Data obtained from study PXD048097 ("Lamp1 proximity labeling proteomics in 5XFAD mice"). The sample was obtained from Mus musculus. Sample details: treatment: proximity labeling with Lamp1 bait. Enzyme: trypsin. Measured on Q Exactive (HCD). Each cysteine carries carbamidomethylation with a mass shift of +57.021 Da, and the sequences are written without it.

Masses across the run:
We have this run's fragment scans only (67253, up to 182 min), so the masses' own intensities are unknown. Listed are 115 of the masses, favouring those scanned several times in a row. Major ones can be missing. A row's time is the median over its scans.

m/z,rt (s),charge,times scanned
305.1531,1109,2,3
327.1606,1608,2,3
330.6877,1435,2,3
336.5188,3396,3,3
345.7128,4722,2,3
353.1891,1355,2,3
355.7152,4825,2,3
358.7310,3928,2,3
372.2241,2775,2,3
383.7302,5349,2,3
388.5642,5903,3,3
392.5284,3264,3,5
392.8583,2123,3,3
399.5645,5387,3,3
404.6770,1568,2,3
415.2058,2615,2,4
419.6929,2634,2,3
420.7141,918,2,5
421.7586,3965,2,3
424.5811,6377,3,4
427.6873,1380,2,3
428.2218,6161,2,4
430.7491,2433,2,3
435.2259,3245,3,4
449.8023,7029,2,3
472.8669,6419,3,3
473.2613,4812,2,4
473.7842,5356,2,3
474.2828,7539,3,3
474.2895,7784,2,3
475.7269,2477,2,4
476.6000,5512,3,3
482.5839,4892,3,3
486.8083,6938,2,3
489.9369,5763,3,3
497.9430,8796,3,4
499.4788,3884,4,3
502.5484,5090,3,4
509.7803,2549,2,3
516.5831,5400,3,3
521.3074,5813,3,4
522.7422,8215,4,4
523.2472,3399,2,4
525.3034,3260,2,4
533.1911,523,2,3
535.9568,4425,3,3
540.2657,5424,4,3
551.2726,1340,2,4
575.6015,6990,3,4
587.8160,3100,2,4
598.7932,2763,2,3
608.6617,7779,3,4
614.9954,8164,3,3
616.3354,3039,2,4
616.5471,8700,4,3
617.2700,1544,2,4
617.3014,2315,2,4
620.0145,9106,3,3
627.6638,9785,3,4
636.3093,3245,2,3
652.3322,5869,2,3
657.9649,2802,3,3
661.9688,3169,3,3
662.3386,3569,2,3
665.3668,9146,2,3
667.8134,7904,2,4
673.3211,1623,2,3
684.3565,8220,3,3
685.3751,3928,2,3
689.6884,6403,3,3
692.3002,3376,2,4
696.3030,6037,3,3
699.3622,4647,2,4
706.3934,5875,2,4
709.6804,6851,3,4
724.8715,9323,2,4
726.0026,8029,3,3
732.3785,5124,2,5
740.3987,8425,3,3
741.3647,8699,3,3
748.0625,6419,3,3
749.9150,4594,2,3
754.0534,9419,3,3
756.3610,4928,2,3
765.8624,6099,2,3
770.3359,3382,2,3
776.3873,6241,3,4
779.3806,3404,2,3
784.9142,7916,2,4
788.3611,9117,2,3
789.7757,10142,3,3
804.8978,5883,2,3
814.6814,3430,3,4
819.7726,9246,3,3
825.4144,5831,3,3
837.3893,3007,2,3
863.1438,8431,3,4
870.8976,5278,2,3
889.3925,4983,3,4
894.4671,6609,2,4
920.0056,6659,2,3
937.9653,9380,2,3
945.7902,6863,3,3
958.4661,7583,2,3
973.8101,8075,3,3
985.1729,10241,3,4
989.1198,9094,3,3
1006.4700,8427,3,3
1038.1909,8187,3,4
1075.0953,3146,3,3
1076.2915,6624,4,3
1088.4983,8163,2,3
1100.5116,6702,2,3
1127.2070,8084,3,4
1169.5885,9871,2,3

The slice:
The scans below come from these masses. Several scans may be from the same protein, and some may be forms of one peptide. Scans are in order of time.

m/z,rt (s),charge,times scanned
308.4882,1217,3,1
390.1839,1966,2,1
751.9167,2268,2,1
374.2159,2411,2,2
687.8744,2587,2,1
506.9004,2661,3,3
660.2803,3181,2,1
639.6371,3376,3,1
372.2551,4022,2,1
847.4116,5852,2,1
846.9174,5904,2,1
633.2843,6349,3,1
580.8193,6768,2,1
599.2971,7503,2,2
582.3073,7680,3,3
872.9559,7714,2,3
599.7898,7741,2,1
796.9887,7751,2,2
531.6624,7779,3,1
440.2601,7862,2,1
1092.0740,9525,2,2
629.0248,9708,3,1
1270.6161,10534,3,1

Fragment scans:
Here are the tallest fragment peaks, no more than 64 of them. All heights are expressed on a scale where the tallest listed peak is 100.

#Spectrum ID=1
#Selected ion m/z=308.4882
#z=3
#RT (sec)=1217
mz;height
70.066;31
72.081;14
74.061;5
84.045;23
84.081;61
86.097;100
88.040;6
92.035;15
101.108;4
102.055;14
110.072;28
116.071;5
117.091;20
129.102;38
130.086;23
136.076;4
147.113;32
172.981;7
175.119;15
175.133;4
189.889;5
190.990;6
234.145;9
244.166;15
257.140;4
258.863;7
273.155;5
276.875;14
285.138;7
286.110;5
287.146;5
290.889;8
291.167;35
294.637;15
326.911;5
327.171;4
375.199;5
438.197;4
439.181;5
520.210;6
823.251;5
Candidate peptides: {"KM(ox)DELGSK": "95%"}
Protein: Claudin-11 (Cldn11, Q60771)
What each peak is:
86.097: L/I immonium
84.081: K-NH3 immonium
129.102: y1-H2O
291.167: y3
147.113: y1
84.045: E-H2O immonium
130.086: y1-NH3
102.055: E immonium
234.145: y2
520.210: b4
88.040: D immonium
74.061: y1++
273.155: y3-H2O
101.108: a1

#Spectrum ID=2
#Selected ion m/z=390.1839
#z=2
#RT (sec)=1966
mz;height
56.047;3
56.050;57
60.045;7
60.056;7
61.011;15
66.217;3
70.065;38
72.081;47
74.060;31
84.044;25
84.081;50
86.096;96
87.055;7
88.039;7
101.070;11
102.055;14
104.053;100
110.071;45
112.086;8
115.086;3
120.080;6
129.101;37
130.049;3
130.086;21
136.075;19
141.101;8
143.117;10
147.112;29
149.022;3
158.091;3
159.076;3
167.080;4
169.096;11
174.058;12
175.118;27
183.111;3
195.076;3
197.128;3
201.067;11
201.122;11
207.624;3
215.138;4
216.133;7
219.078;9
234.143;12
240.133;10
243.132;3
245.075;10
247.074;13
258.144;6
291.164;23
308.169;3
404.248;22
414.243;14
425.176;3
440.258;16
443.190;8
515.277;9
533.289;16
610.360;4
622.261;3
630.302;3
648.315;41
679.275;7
Against scan 1, the neutral mass is about 144.09 Da lighter. Shared peaks include that scan's y1, y2 and y3.
Candidate peptides: {"MDELGSK": "99%"}
Protein: Claudin-11 (Cldn11, Q60771)
What each peak is:
104.053: M immonium
86.096: L/I immonium
84.081: K-NH3 immonium
648.315: y6
129.101: y1-H2O
147.112: y1
84.044: E-H2O immonium
291.164: y3
404.248: y4
130.086: y1-NH3
533.289: y5
102.055: E immonium
247.074: b2
234.143: y2
515.277: y5-H2O
219.078: a2
88.039: D immonium
216.133: y2-H2O
60.045: S immonium
258.144: y5-H2O++
630.302: y6-H2O

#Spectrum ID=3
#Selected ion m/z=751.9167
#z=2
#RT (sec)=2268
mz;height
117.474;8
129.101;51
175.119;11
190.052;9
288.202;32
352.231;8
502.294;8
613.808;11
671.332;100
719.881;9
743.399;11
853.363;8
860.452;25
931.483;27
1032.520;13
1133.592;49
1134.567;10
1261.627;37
Candidate peptides: {"KIQTTATTQAVQGR": "90%"}
Protein: Neurobeachin (Nbea, Q9EPN1)
What each peak is:
1133.592: y11
1261.627: y12
931.483: y9
860.452: y8
1032.520: y10
175.119: y1
743.399: parent-NH3++
352.231: b3-H2O

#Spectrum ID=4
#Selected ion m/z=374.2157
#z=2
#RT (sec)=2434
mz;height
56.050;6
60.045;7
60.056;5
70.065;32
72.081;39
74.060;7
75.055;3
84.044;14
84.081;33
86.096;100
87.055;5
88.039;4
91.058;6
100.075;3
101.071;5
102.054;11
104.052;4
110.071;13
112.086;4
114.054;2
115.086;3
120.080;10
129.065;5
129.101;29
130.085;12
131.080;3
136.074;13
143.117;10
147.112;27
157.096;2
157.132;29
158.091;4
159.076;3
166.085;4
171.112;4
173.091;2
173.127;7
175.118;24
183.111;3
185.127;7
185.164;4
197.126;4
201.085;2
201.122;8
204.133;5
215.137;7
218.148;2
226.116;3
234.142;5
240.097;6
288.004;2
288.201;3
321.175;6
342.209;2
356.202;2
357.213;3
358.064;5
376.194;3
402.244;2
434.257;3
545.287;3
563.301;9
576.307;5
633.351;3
Candidate peptides: {"AIELSSK": "85%", "ALELSSK": "15%"}
These differ only by I and L, which have the same mass.
Protein: Syntaxin-binding protein 5 (Stxbp5, Q8K400)
What each peak is for the leading candidate:
86.096: L/I immonium
84.081: K-NH3 immonium
129.101: y1-H2O
157.132: a2
147.112: y1
84.044: E-H2O immonium
130.085: y1-NH3
102.054: E immonium
563.301: y5
185.127: b2
60.045: S immonium
321.175: y3
234.142: y2
434.257: y4
545.287: y5-H2O

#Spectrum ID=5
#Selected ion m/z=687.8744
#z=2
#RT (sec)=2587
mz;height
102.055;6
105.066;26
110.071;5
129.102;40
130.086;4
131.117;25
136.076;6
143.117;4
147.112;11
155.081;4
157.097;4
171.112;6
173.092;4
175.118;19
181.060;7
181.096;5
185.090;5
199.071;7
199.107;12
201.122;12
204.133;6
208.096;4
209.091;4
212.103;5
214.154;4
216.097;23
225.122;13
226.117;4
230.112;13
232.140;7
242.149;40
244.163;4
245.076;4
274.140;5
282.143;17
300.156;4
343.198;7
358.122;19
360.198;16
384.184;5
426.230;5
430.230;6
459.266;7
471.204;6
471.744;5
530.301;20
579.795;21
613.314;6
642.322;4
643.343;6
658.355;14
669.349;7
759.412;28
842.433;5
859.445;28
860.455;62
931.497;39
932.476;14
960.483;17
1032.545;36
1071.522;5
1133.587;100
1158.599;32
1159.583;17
Relative to scan 3, the neutral mass is about 128.08 Da lighter. The peaks in common include scan 3's y1, y8, y9 and y11.
Candidate peptides: {"IQTTATTQAVQGR": "90%"}
Protein: Neurobeachin (Nbea, Q9EPN1)
What each peak is:
1133.587: y11
860.455: y8
242.149: b2
931.497: y9
1032.545: y10
759.412: y7
530.301: y5
175.118: y1
360.198: y3
658.355: y6
225.122: b2-NH3
230.112: internal QT
232.140: y2
343.198: b3
459.266: y4
171.112: internal AV
212.103: internal QT-H2O
274.140: internal TTA
426.230: b4-H2O
173.092: internal TA
155.081: internal TA-H2O
214.154: a2
143.117: internal AV-CO

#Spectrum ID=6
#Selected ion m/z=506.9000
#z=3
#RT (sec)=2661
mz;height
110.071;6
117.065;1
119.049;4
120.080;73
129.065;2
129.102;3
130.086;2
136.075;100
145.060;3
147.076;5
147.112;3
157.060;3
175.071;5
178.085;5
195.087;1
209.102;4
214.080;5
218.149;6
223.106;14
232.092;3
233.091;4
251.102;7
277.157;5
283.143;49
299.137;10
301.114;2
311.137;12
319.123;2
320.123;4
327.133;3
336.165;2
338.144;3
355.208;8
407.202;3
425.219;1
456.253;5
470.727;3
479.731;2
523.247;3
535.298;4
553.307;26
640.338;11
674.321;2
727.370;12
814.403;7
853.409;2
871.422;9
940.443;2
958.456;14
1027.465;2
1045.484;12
Candidate peptides: {"FYYSSGSSSPTHAK": "99%"}
Protein: Claudin-11 (Cldn11, Q60771)
What each peak is:
136.075: Y immonium
120.080: F immonium
283.143: a2
553.307: y5
958.456: y10
223.106: internal YS-CO
311.137: b2
727.370: y7
1045.484: y11
640.338: y6
299.137: internal YY-CO
871.422: y9
355.208: y3
251.102: internal YS
814.403: y8
110.071: H immonium
218.149: y2
277.157: y5++
456.253: y4
147.076: internal SS-CO
214.080: internal SSG-H2O
175.071: internal SS
233.091: internal YS-H2O
535.298: y5-H2O
209.102: internal HA
147.112: y1
407.202: internal PTHA
129.102: y1-H2O
145.060: internal SG
327.133: internal YY
232.092: internal SSG
157.060: internal SS-H2O
470.727: y10-H2O++
523.247: y11++
130.086: y1-NH3
940.443: y10-H2O
479.731: y10++
319.123: internal SSGS
336.165: internal PTH
853.409: y9-H2O
117.065: internal SG-CO

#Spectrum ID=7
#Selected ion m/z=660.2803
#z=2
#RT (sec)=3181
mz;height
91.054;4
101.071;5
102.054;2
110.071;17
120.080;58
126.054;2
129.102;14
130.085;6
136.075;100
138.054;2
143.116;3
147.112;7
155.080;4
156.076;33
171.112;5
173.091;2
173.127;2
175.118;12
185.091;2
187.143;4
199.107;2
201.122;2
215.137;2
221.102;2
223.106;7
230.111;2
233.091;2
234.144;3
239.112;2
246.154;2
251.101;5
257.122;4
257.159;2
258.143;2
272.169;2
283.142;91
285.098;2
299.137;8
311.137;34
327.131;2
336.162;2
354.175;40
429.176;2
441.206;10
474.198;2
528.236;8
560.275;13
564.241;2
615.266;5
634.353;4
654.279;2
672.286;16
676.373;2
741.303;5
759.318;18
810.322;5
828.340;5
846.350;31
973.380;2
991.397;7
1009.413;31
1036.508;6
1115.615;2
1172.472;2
Compared with scan 6, this peptide measures about 199.13 Da lighter. Recurring here: that scan's b2. Shifted by that mass: that scan's y3 to 156.076 (y1 here), y4 to 257.122 (y2 here), y5 to 354.175 (y3 here), y6 to 441.206 (y4 here), y7 to 528.236 (y5 here).
Candidate peptides: {"FYYSSGSSSPTH": "99%"}
Protein: Claudin-11 (Cldn11, Q60771)
What each peak is:
136.075: Y immonium
283.142: a2
120.080: F immonium
354.175: y3
311.137: b2
156.076: y1
846.350: y9
1009.413: y10
759.318: y8
110.071: H immonium
672.286: y7
441.206: y4
528.236: y5
299.137: y6-H2O++
991.397: y10-H2O
223.106: internal YS-CO
741.303: y8-H2O
615.266: y6
828.340: y9-H2O
251.101: internal YS
171.112: internal PT-CO
257.122: y2
336.162: y3-H2O
1172.472: y11
239.112: y2-H2O
185.091: internal SP
474.198: b3
327.131: internal YY
233.091: internal YS-H2O
199.107: internal PT
654.279: y7-H2O

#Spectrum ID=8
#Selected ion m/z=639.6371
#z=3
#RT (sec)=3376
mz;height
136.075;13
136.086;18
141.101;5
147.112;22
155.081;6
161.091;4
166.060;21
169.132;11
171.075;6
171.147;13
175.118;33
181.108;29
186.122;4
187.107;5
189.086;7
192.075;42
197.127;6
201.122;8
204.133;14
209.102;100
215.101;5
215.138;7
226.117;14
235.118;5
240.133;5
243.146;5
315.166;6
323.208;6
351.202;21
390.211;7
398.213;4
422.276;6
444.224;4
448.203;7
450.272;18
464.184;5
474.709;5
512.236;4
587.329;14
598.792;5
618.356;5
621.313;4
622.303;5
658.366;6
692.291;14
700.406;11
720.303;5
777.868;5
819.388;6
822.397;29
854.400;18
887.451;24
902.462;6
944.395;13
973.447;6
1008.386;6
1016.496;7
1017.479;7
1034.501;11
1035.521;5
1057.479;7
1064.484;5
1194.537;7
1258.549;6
Candidate peptides: {"AHPGPVVHISDNPM(ox)DEGK as its M+1 isotope": "85%", "something else": "15%"}
Protein: Syntaxin-binding protein 5 (Stxbp5, Q8K400)
What each peak is:
209.102: b2
181.108: a2
822.397: y16-CH4SO++
147.112: y1
351.202: internal PGPV
450.272: internal PGPVV
854.400: y16++
204.133: y2
692.291: y6
587.329: internal PGPVVH
944.395: y9-CH4SO
448.203: y4
1057.479: y10-CH4SO
1194.537: y11-CH4SO
1258.549: y11
315.166: y3-H2O
658.366: b7
1008.386: y9
187.107: y2-NH3
186.122: y2-H2O
398.213: b8++

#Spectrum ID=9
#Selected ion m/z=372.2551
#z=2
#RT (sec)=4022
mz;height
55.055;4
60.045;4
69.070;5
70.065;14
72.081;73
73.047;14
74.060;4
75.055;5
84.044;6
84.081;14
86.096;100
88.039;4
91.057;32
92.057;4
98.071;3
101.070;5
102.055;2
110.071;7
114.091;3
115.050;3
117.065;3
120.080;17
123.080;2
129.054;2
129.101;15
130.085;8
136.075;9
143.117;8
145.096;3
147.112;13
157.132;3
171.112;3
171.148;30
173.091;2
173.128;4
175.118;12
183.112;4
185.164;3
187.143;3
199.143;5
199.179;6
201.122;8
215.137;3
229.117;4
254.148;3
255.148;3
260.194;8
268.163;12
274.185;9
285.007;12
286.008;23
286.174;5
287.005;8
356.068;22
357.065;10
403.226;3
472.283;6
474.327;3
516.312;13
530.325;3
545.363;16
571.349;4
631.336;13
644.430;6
Candidate peptides: {"VVATLLK": "98%"}
Protein: Neurobeachin (Nbea, Q9EPN1)
What each peak is:
86.096: L/I immonium
72.081: V immonium
171.148: a2
545.363: y5
129.101: y1-H2O
84.081: K-NH3 immonium
147.112: y1
268.163: internal ATL-H2O
260.194: y2
130.085: y1-NH3
644.430: y6
199.143: b2
286.174: internal ATL
74.060: T immonium
474.327: y4

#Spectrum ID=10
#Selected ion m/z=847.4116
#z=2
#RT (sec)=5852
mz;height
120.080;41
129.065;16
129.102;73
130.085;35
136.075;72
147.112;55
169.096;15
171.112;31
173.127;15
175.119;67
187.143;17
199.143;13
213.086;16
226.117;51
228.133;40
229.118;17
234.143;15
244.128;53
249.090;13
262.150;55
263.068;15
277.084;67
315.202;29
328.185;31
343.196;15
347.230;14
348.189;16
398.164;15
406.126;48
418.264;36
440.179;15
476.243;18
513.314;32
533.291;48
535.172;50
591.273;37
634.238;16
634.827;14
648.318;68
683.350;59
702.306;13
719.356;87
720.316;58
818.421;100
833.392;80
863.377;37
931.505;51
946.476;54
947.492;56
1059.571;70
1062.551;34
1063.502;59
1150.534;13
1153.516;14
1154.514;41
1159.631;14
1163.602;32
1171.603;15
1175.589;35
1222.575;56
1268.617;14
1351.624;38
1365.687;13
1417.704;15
Candidate peptides: {"VSGVECMIVAN(deam)DATVK": "99%"}
Protein: Methylcrotonoyl-CoA carboxylase beta chain, mitochondrial (Mccc2, Q3ULD5)
What each peak is:
818.421: y8
719.356: y7
129.102: y1-H2O
648.318: y6
1222.575: y11
147.112: y1
244.128: b3
931.505: y9
226.117: b3-H2O
533.291: y5
1351.624: y12
418.264: y4
130.085: y1-NH3
1062.551: y10
315.202: a4
169.096: b2-H2O
343.196: b4
347.230: y3

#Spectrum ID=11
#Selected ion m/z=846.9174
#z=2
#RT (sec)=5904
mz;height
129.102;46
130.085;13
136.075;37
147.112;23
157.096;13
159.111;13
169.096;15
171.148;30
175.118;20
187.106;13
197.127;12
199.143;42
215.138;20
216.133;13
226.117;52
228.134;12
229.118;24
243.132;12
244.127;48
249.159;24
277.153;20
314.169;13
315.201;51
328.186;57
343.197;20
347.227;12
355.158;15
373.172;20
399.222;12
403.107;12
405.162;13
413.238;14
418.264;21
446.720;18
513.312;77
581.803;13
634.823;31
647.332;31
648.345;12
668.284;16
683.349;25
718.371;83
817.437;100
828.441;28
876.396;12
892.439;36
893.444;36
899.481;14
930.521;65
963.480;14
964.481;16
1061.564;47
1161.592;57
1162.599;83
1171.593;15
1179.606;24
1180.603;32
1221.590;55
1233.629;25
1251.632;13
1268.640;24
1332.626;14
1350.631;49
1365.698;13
Relative to scan 10, this peptide measures about 0.99 Da lighter. Shared peaks include that scan's b3, b4, y1, y3 and y4. Shifted by that mass: that scan's y6 to 647.332, y7 to 718.371, y8 to 817.437, y9 to 930.521, y10 to 1061.564.
Candidate peptides: {"VSGVECMIVANDATVK": "99%"}
Protein: Methylcrotonoyl-CoA carboxylase beta chain, mitochondrial (Mccc2, Q3ULD5)
What each peak is:
817.437: y8
718.371: y7
930.521: y9
1221.590: y11
226.117: b3-H2O
315.201: a4
1350.631: y12
244.127: b3
1061.564: y10
129.102: y1-H2O
647.332: y6
147.112: y1
418.264: y4
343.197: b4
373.172: internal SGVE
169.096: b2-H2O
1332.626: y12-H2O
405.162: internal CMI
159.111: a2
216.133: a3
187.106: b2
130.085: y1-NH3
347.227: y3
876.396: b8

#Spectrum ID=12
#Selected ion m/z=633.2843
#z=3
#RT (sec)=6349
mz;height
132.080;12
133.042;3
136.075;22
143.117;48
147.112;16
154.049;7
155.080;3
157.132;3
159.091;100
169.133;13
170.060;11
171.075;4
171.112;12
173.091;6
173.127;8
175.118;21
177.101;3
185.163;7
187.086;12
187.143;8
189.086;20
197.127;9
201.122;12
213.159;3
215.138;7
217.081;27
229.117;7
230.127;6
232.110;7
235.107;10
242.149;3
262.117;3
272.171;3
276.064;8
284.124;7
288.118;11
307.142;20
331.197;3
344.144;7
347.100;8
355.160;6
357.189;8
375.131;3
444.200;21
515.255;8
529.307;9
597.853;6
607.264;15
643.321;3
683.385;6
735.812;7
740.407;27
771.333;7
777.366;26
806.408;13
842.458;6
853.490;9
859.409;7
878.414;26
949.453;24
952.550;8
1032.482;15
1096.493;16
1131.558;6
Candidate peptides: {"GLWADCVM(ox)ATGLYHCK": "99%"}
Protein: Claudin-11 (Cldn11, Q60771)
What each peak is:
159.091: W immonium
143.117: a2
777.366: y6
878.414: y7
949.453: y8
136.075: Y immonium
444.200: y3
307.142: y2
1096.493: y9
147.112: y1
607.264: y4
1032.482: y9-CH4SO
171.112: b2
276.064: internal DC
347.100: internal ADC
357.189: b3
735.812: y12++
771.333: y13++
1131.558: y10-CH4SO
173.091: internal AT
133.042: C(cam) immonium
155.080: internal AT-H2O
375.131: internal DCV

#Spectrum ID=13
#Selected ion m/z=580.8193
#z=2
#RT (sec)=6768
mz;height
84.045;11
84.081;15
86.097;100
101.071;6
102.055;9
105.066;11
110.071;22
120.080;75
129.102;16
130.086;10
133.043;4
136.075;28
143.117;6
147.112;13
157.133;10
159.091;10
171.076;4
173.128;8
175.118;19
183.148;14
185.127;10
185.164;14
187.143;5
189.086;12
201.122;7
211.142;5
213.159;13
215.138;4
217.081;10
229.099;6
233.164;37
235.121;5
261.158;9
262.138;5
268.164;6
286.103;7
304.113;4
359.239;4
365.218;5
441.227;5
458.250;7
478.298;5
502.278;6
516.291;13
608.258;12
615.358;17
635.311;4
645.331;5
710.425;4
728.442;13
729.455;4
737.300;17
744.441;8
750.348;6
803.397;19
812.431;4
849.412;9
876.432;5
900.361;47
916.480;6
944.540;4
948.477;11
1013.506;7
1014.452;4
Candidate peptides: {"SESIWVQALK": "90%"}
Protein: Neurobeachin (Nbea, Q9EPN1)
What each peak is:
86.097: L/I immonium
129.102: y1-H2O
84.081: K-NH3 immonium
147.112: y1
189.086: a2
84.045: E-H2O immonium
159.091: W immonium
217.081: b2
130.086: y1-NH3
102.055: E immonium
744.441: y6
286.103: b3-H2O
101.071: Q immonium
304.113: b3
944.540: y8

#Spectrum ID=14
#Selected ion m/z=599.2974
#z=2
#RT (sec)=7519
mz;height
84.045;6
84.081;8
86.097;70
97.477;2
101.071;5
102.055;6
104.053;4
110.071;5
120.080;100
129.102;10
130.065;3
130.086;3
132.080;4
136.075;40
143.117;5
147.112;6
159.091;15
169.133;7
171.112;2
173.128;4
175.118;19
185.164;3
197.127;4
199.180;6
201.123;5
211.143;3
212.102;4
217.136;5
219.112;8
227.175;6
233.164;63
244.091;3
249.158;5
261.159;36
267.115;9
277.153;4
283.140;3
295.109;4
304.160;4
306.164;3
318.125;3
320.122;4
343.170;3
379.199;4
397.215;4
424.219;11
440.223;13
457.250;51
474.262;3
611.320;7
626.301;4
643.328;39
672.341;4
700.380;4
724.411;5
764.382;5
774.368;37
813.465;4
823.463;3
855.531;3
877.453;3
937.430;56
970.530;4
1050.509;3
Candidate peptides: {"FLYMWPNAR": "99%"}
Protein: Methylcrotonoyl-CoA carboxylase beta chain, mitochondrial (Mccc2, Q3ULD5)
What each peak is:
120.080: F immonium
86.097: L/I immonium
233.164: a2
937.430: y7
457.250: y4
136.075: Y immonium
643.328: y5
774.368: y6
261.159: b2
175.118: y1
159.091: W immonium
440.223: y4-NH3
424.219: b3
267.115: internal YM-CO
249.158: internal LY-CO
212.102: internal PN
626.301: y5-NH3
277.153: internal LY
295.109: internal YM
104.053: M immonium
1050.509: y8
343.170: y3-NH3
283.140: internal PNA
318.125: internal MW

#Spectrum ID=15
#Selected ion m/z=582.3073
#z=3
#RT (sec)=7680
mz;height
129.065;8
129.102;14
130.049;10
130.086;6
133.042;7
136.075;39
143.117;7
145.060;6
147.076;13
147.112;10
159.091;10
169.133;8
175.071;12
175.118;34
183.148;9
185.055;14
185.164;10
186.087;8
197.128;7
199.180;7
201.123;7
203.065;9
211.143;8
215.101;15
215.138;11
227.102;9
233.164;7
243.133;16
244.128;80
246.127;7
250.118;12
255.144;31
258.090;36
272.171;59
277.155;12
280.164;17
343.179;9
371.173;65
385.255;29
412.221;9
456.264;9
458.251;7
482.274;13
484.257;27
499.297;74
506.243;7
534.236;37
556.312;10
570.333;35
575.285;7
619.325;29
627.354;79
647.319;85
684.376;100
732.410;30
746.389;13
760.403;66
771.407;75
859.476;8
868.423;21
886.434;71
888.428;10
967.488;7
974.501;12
Candidate peptides: {"LPCIYLVDSGGANLPR": "99%"}
Protein: Methylcrotonoyl-CoA carboxylase beta chain, mitochondrial (Mccc2, Q3ULD5)
What each peak is:
684.376: y7
647.319: b5
627.354: y6
771.407: y8
499.297: y4
886.434: y9
760.403: b6
371.173: b3
272.171: y2
136.075: Y immonium
534.236: internal PCIY
258.090: internal PC
570.333: y5
175.118: y1
255.144: y2-NH3
732.410: a6
385.255: y3
619.325: a5
484.257: b4
868.423: y9-H2O
215.101: internal VD
185.055: internal DS-H2O
482.274: y4-NH3
746.389: internal PCIYLV
277.155: y5-NH3++
974.501: b8
175.071: internal DS-CO
183.148: a2
456.264: a4
203.065: internal DS
343.179: a3
211.143: b2
129.065: internal GA
859.476: b7
186.087: internal AN
133.042: C(cam) immonium
967.488: y10-H2O
145.060: internal SG

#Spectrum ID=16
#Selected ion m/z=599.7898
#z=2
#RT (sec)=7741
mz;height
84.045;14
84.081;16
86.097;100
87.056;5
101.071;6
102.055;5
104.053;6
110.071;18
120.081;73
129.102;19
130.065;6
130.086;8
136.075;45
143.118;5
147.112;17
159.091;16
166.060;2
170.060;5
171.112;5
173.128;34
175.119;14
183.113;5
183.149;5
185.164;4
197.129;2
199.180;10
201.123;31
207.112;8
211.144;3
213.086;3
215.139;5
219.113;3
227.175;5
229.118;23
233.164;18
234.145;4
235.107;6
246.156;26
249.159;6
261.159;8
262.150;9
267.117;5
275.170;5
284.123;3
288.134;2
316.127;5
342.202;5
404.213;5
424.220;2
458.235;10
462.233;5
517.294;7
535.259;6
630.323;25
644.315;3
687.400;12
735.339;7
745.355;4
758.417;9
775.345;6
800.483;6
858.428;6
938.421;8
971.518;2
Against scan 14, this peptide measures about 0.98 Da heavier. The peaks in common include scan 14's b2, b3 and y1. Shifted by that mass: that scan's y4 to 458.235, y5 to 644.315, y7 to 938.421.
Candidate peptides: {"FLYMWPN(deam)AR": "70%", "something else": "30%"}
Protein: Methylcrotonoyl-CoA carboxylase beta chain, mitochondrial (Mccc2, Q3ULD5), if the peptide is right
What each peak is:
86.097: L/I immonium
120.081: F immonium
136.075: Y immonium
246.156: y2
233.164: a2
159.091: W immonium
175.119: y1
458.235: y4
938.421: y7
261.159: b2
104.053: M immonium
284.123: internal PN(deam)A
644.315: y5
213.086: internal PN(deam)
424.220: b3

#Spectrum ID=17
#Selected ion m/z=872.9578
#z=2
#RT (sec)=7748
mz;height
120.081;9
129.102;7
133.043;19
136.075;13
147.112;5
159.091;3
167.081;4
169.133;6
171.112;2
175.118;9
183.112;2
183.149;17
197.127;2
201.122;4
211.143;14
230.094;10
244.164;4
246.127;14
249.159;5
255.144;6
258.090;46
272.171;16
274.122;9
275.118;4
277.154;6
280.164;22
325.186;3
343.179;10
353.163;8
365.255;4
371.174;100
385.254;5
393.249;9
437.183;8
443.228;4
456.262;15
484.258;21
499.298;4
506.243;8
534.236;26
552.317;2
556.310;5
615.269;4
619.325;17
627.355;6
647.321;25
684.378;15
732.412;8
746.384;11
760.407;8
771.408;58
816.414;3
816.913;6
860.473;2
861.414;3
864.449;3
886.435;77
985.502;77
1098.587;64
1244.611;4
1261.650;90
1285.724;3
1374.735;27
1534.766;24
The same neutral mass as scan 15, at another charge. The peaks in common include that scan's y1, y2, y3, y4, y6, y7, y8 and y9.
Candidate peptides: {"LPCIYLVDSGGANLPR": "99%"}
Protein: Methylcrotonoyl-CoA carboxylase beta chain, mitochondrial (Mccc2, Q3ULD5)
What each peak is:
371.174: b3
1261.650: y12
886.435: y9
985.502: y10
1098.587: y11
771.408: y8
258.090: internal PC
1374.735: y13
534.236: internal PCIY
647.321: b5
1534.766: y14
484.258: b4
133.043: C(cam) immonium
619.325: a5
183.149: a2
272.171: y2
456.262: a4
684.378: y7
211.143: b2
246.127: internal CI-CO
136.075: Y immonium
746.384: internal PCIYLV
343.179: a3
230.094: internal PC-CO
274.122: internal CI
175.118: y1
760.407: b6
437.183: internal CIY
353.163: b3-H2O
732.412: a6
277.154: internal IY
627.355: y6
255.144: y2-NH3
816.913: y15++ isotope
249.159: internal IY-CO
385.254: y3
499.298: y4
864.449: parent-NH3++
816.414: y15++
325.186: internal NLP

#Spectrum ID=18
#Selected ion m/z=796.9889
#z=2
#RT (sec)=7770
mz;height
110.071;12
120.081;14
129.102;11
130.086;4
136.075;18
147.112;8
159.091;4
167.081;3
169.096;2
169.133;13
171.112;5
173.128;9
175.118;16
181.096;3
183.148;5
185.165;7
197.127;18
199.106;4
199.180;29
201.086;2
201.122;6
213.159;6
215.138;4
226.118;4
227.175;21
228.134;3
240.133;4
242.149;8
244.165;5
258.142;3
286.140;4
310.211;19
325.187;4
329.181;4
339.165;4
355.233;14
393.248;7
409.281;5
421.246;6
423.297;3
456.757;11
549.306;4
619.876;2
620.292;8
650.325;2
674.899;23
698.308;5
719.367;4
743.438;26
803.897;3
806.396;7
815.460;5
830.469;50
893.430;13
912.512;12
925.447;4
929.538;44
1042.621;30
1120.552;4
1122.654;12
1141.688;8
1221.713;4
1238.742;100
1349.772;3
Candidate peptides: {"LLQPVIVSPSGTILR": "99%"}
Protein: Syntaxin-binding protein 5 (Stxbp5, Q8K400)
What each peak is:
1238.742: y12
830.469: y8
929.538: y9
1042.621: y10
199.180: a2
743.438: y7
674.899: y13-H2O++
227.175: b2
310.211: internal PVI
197.127: internal PV
175.118: y1
355.233: b3
169.133: internal PV-CO
912.512: y9-NH3
456.757: y9-NH3++
242.149: internal LQ
1141.688: y11
185.165: internal VI-CO
213.159: internal VI
409.281: internal PVIV
325.187: internal QPV
226.118: internal QP
215.138: internal TI
1221.713: y12-NH3
1349.772: y13-NH3
619.876: y12++

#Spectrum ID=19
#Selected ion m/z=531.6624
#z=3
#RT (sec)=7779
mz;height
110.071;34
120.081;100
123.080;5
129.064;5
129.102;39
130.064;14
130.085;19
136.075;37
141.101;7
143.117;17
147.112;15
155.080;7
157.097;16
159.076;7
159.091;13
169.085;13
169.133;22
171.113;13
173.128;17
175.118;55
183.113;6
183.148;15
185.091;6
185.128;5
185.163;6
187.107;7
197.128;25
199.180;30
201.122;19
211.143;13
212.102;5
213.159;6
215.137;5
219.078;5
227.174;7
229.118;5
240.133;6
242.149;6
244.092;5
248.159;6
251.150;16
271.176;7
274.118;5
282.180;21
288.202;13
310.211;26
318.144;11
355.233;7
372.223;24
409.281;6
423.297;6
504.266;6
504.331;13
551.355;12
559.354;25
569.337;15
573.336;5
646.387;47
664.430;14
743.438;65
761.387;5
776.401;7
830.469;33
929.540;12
Same neutral mass as scan 18, in a different charge state and at about the same time. The peaks in common include scan 18's b2, b3, y1, y7, y8 and y9.
Candidate peptides: {"LLQPVIVSPSGTILR": "99%"}
Protein: Syntaxin-binding protein 5 (Stxbp5, Q8K400)
What each peak is:
743.438: y7
175.118: y1
646.387: y6
830.469: y8
199.180: a2
310.211: internal PVI
559.354: y5
372.223: y7++
664.430: b6
288.202: y2
551.355: b5
929.540: y9
227.174: b2
271.176: y2-NH3
355.233: b3
409.281: internal PVIV

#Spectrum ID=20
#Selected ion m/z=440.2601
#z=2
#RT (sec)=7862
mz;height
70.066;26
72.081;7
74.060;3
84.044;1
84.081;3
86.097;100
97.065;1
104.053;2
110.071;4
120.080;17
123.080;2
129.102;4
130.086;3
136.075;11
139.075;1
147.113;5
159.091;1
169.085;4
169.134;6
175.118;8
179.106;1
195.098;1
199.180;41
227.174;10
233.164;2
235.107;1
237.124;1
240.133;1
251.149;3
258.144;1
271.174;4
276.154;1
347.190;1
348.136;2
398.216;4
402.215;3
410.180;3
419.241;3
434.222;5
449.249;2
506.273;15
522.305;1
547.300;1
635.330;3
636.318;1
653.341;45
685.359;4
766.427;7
Candidate peptides: {"LLFSMLR": "99%"}
Protein: Neurobeachin (Nbea, Q9EPN1)
What each peak is:
86.097: L/I immonium
653.341: y5
199.180: a2
120.080: F immonium
506.273: y4
227.174: b2
175.118: y1
766.427: y6
271.174: y2-NH3
419.241: y3
635.330: y5-H2O
402.215: y3-NH3
104.053: M immonium
235.107: internal FS
636.318: y5-NH3

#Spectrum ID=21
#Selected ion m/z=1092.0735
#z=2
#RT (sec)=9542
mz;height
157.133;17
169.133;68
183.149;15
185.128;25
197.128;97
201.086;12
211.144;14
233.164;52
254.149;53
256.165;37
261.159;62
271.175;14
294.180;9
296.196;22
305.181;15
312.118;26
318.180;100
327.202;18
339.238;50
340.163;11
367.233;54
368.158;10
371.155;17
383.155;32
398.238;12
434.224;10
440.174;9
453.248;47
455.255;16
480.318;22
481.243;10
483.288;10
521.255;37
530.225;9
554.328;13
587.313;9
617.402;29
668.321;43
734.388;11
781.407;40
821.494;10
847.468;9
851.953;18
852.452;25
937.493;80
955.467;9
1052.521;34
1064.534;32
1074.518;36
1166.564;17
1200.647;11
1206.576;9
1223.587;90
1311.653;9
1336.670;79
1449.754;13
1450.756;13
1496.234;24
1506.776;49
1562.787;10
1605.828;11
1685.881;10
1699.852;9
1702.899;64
Candidate peptides: {"IFGYPVGIIGNN(deam)GVLFSESAK": "99%"}
Protein: Methylcrotonoyl-CoA carboxylase beta chain, mitochondrial (Mccc2, Q3ULD5)
What each peak is:
318.180: b3
197.128: internal PV
1223.587: y12
937.493: y9
1336.670: y13
169.133: internal PV-CO
1702.899: y17
261.159: b2
367.233: internal PVGI
254.149: internal PVG
233.164: a2
1506.776: y15
453.248: a4
668.321: y6
781.407: y7
521.255: y5
1052.521: y10
852.452: y17++ isotope
480.318: internal PVGII
851.953: y17++
1166.564: y11
305.181: y3
1450.756: y14 isotope
1449.754: y14
398.238: internal IIGN
734.388: b7
368.158: internal FGY
434.224: y4
481.243: b4
1685.881: y17-NH3
847.468: b8

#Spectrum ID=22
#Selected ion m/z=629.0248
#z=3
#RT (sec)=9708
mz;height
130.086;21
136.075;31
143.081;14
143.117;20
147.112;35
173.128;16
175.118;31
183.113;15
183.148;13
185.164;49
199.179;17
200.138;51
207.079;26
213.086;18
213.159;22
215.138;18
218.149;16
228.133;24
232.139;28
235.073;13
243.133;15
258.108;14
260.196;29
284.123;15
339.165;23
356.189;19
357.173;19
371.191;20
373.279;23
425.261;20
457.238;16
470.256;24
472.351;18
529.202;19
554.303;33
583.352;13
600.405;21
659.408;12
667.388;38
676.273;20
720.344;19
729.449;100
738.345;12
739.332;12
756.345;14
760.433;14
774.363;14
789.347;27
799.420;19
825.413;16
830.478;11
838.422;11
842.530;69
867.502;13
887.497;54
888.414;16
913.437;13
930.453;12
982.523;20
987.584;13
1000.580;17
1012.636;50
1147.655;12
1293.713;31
Candidate peptides: {"NLQTSTEVGLIEQVLLK": "99%"}
Protein: Neurobeachin (Nbea, Q9EPN1)
What each peak is:
729.449: y6
842.530: y7
200.138: a2
1012.636: y9
147.112: y1
260.196: y2
228.133: b2
470.256: internal IEQV
339.165: b3-NH3
373.279: y3
600.405: y5
130.086: y1-NH3
371.191: internal IEQ
357.173: internal EQV
356.189: b3
472.351: y4
457.238: b4
774.363: b7
756.345: b7-H2O
930.453: b9
Another precursor seems to contribute: VLDFEHFLPMLQTVAK/3 at m/z 630.01, with b2 213.159, y2 218.149, y6 659.408, y8 887.497, y9 1000.580, y10 1147.655

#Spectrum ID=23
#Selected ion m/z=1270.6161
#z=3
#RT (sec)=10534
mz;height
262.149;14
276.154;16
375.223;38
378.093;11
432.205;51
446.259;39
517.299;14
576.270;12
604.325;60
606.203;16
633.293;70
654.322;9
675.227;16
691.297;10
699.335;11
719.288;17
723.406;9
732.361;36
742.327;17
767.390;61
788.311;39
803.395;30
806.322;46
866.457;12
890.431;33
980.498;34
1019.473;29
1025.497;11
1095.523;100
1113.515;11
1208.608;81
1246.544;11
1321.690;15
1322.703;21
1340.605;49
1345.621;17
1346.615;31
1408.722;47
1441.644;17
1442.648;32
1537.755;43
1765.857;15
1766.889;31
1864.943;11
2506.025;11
Candidate peptides: {"LDDM(ox)DLSPETLVGGEN(deam)GALVEVESLLDNVYSAAVEK as its M+1 isotope": "55%", "LDDM(ox)DLSPETLVGGENGALVEVESLLDNVYSAAVEK as its M+2 isotope": "30%"}
The extra dalton could be deamidation or an isotope peak.
Protein: Neurobeachin (Nbea, Q9EPN1)
What each peak is for the leading candidate:
1095.523: y10
1208.608: y11
767.390: y7
604.325: y6
1408.722: y13
806.322: b7
1537.755: y14
788.311: b7-H2O
446.259: y4
375.223: y3
980.498: y9
1442.648: b14-H2O isotope
1346.615: b12 isotope
1322.703: y12 isotope
1441.644: b14-H2O
719.288: b6
1345.621: b12
276.154: y2
606.203: b5
1321.690: y12
517.299: y5
866.457: y8
1864.943: y17
1246.544: b11
378.093: internal DDM(ox)
691.297: a6

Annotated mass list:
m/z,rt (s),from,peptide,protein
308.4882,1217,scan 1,KM(ox)DELGSK,Cldn11
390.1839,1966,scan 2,MDELGSK,Cldn11
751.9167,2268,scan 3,KIQTTATTQAVQGR,Nbea
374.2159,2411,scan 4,AIELSSK,Stxbp5
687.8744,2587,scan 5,IQTTATTQAVQGR,Nbea
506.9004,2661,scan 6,FYYSSGSSSPTHAK,Cldn11
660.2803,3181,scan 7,FYYSSGSSSPTH,Cldn11
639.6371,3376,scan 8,AHPGPVVHISDNPM(ox)DEGK as its M+1 isotope,Stxbp5
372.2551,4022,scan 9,VVATLLK,Nbea
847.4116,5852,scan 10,VSGVECMIVAN(deam)DATVK,Mccc2
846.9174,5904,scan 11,VSGVECMIVANDATVK,Mccc2
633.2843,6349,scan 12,GLWADCVM(ox)ATGLYHCK,Cldn11
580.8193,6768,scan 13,SESIWVQALK,Nbea
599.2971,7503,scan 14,FLYMWPNAR,Mccc2
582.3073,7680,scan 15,LPCIYLVDSGGANLPR,Mccc2
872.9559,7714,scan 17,LPCIYLVDSGGANLPR,Mccc2
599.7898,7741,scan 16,FLYMWPN(deam)AR (uncertain),"Mccc2, if the peptide is right"
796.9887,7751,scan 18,LLQPVIVSPSGTILR,Stxbp5
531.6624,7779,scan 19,LLQPVIVSPSGTILR,Stxbp5
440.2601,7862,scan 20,LLFSMLR,Nbea
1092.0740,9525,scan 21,IFGYPVGIIGNN(deam)GVLFSESAK,Mccc2
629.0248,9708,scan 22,NLQTSTEVGLIEQVLLK,Nbea
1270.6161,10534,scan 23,LDDM(ox)DLSPETLVGGEN(deam)GALVEVESLLDNVYSAAVEK as its M+1 isotope (uncertain),Nbea

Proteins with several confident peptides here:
- Scans 1, 2, 6, 7 and 12: 5 peptides of Claudin-11 (Cldn11, Q60771). These scans cover residues 43-66 and 190-203 of its 207 residues.
- Scans 3, 5, 9, 13, 20, 22 and 23: 7 peptides of Neurobeachin (Nbea, Q9EPN1). These scans cover residues 140-156, 187-193, 748-757, 837-843, 1061-1096 and 1269-1282 of its 2936 residues.
- Scans 4, 8, 18 and 19: 3 peptides of Syntaxin-binding protein 5 (Stxbp5, Q8K400). These scans cover residues 187-211 and 840-854 of its 1152 residues.
- Scans 10, 11, 14, 15, 17 and 21: 4 peptides of Methylcrotonoyl-CoA carboxylase beta chain, mitochondrial (Mccc2, Q3ULD5). These scans cover residues 126-141, 165-180, 362-382 and 461-469 of its 563 residues. Scan 16 may belong here too.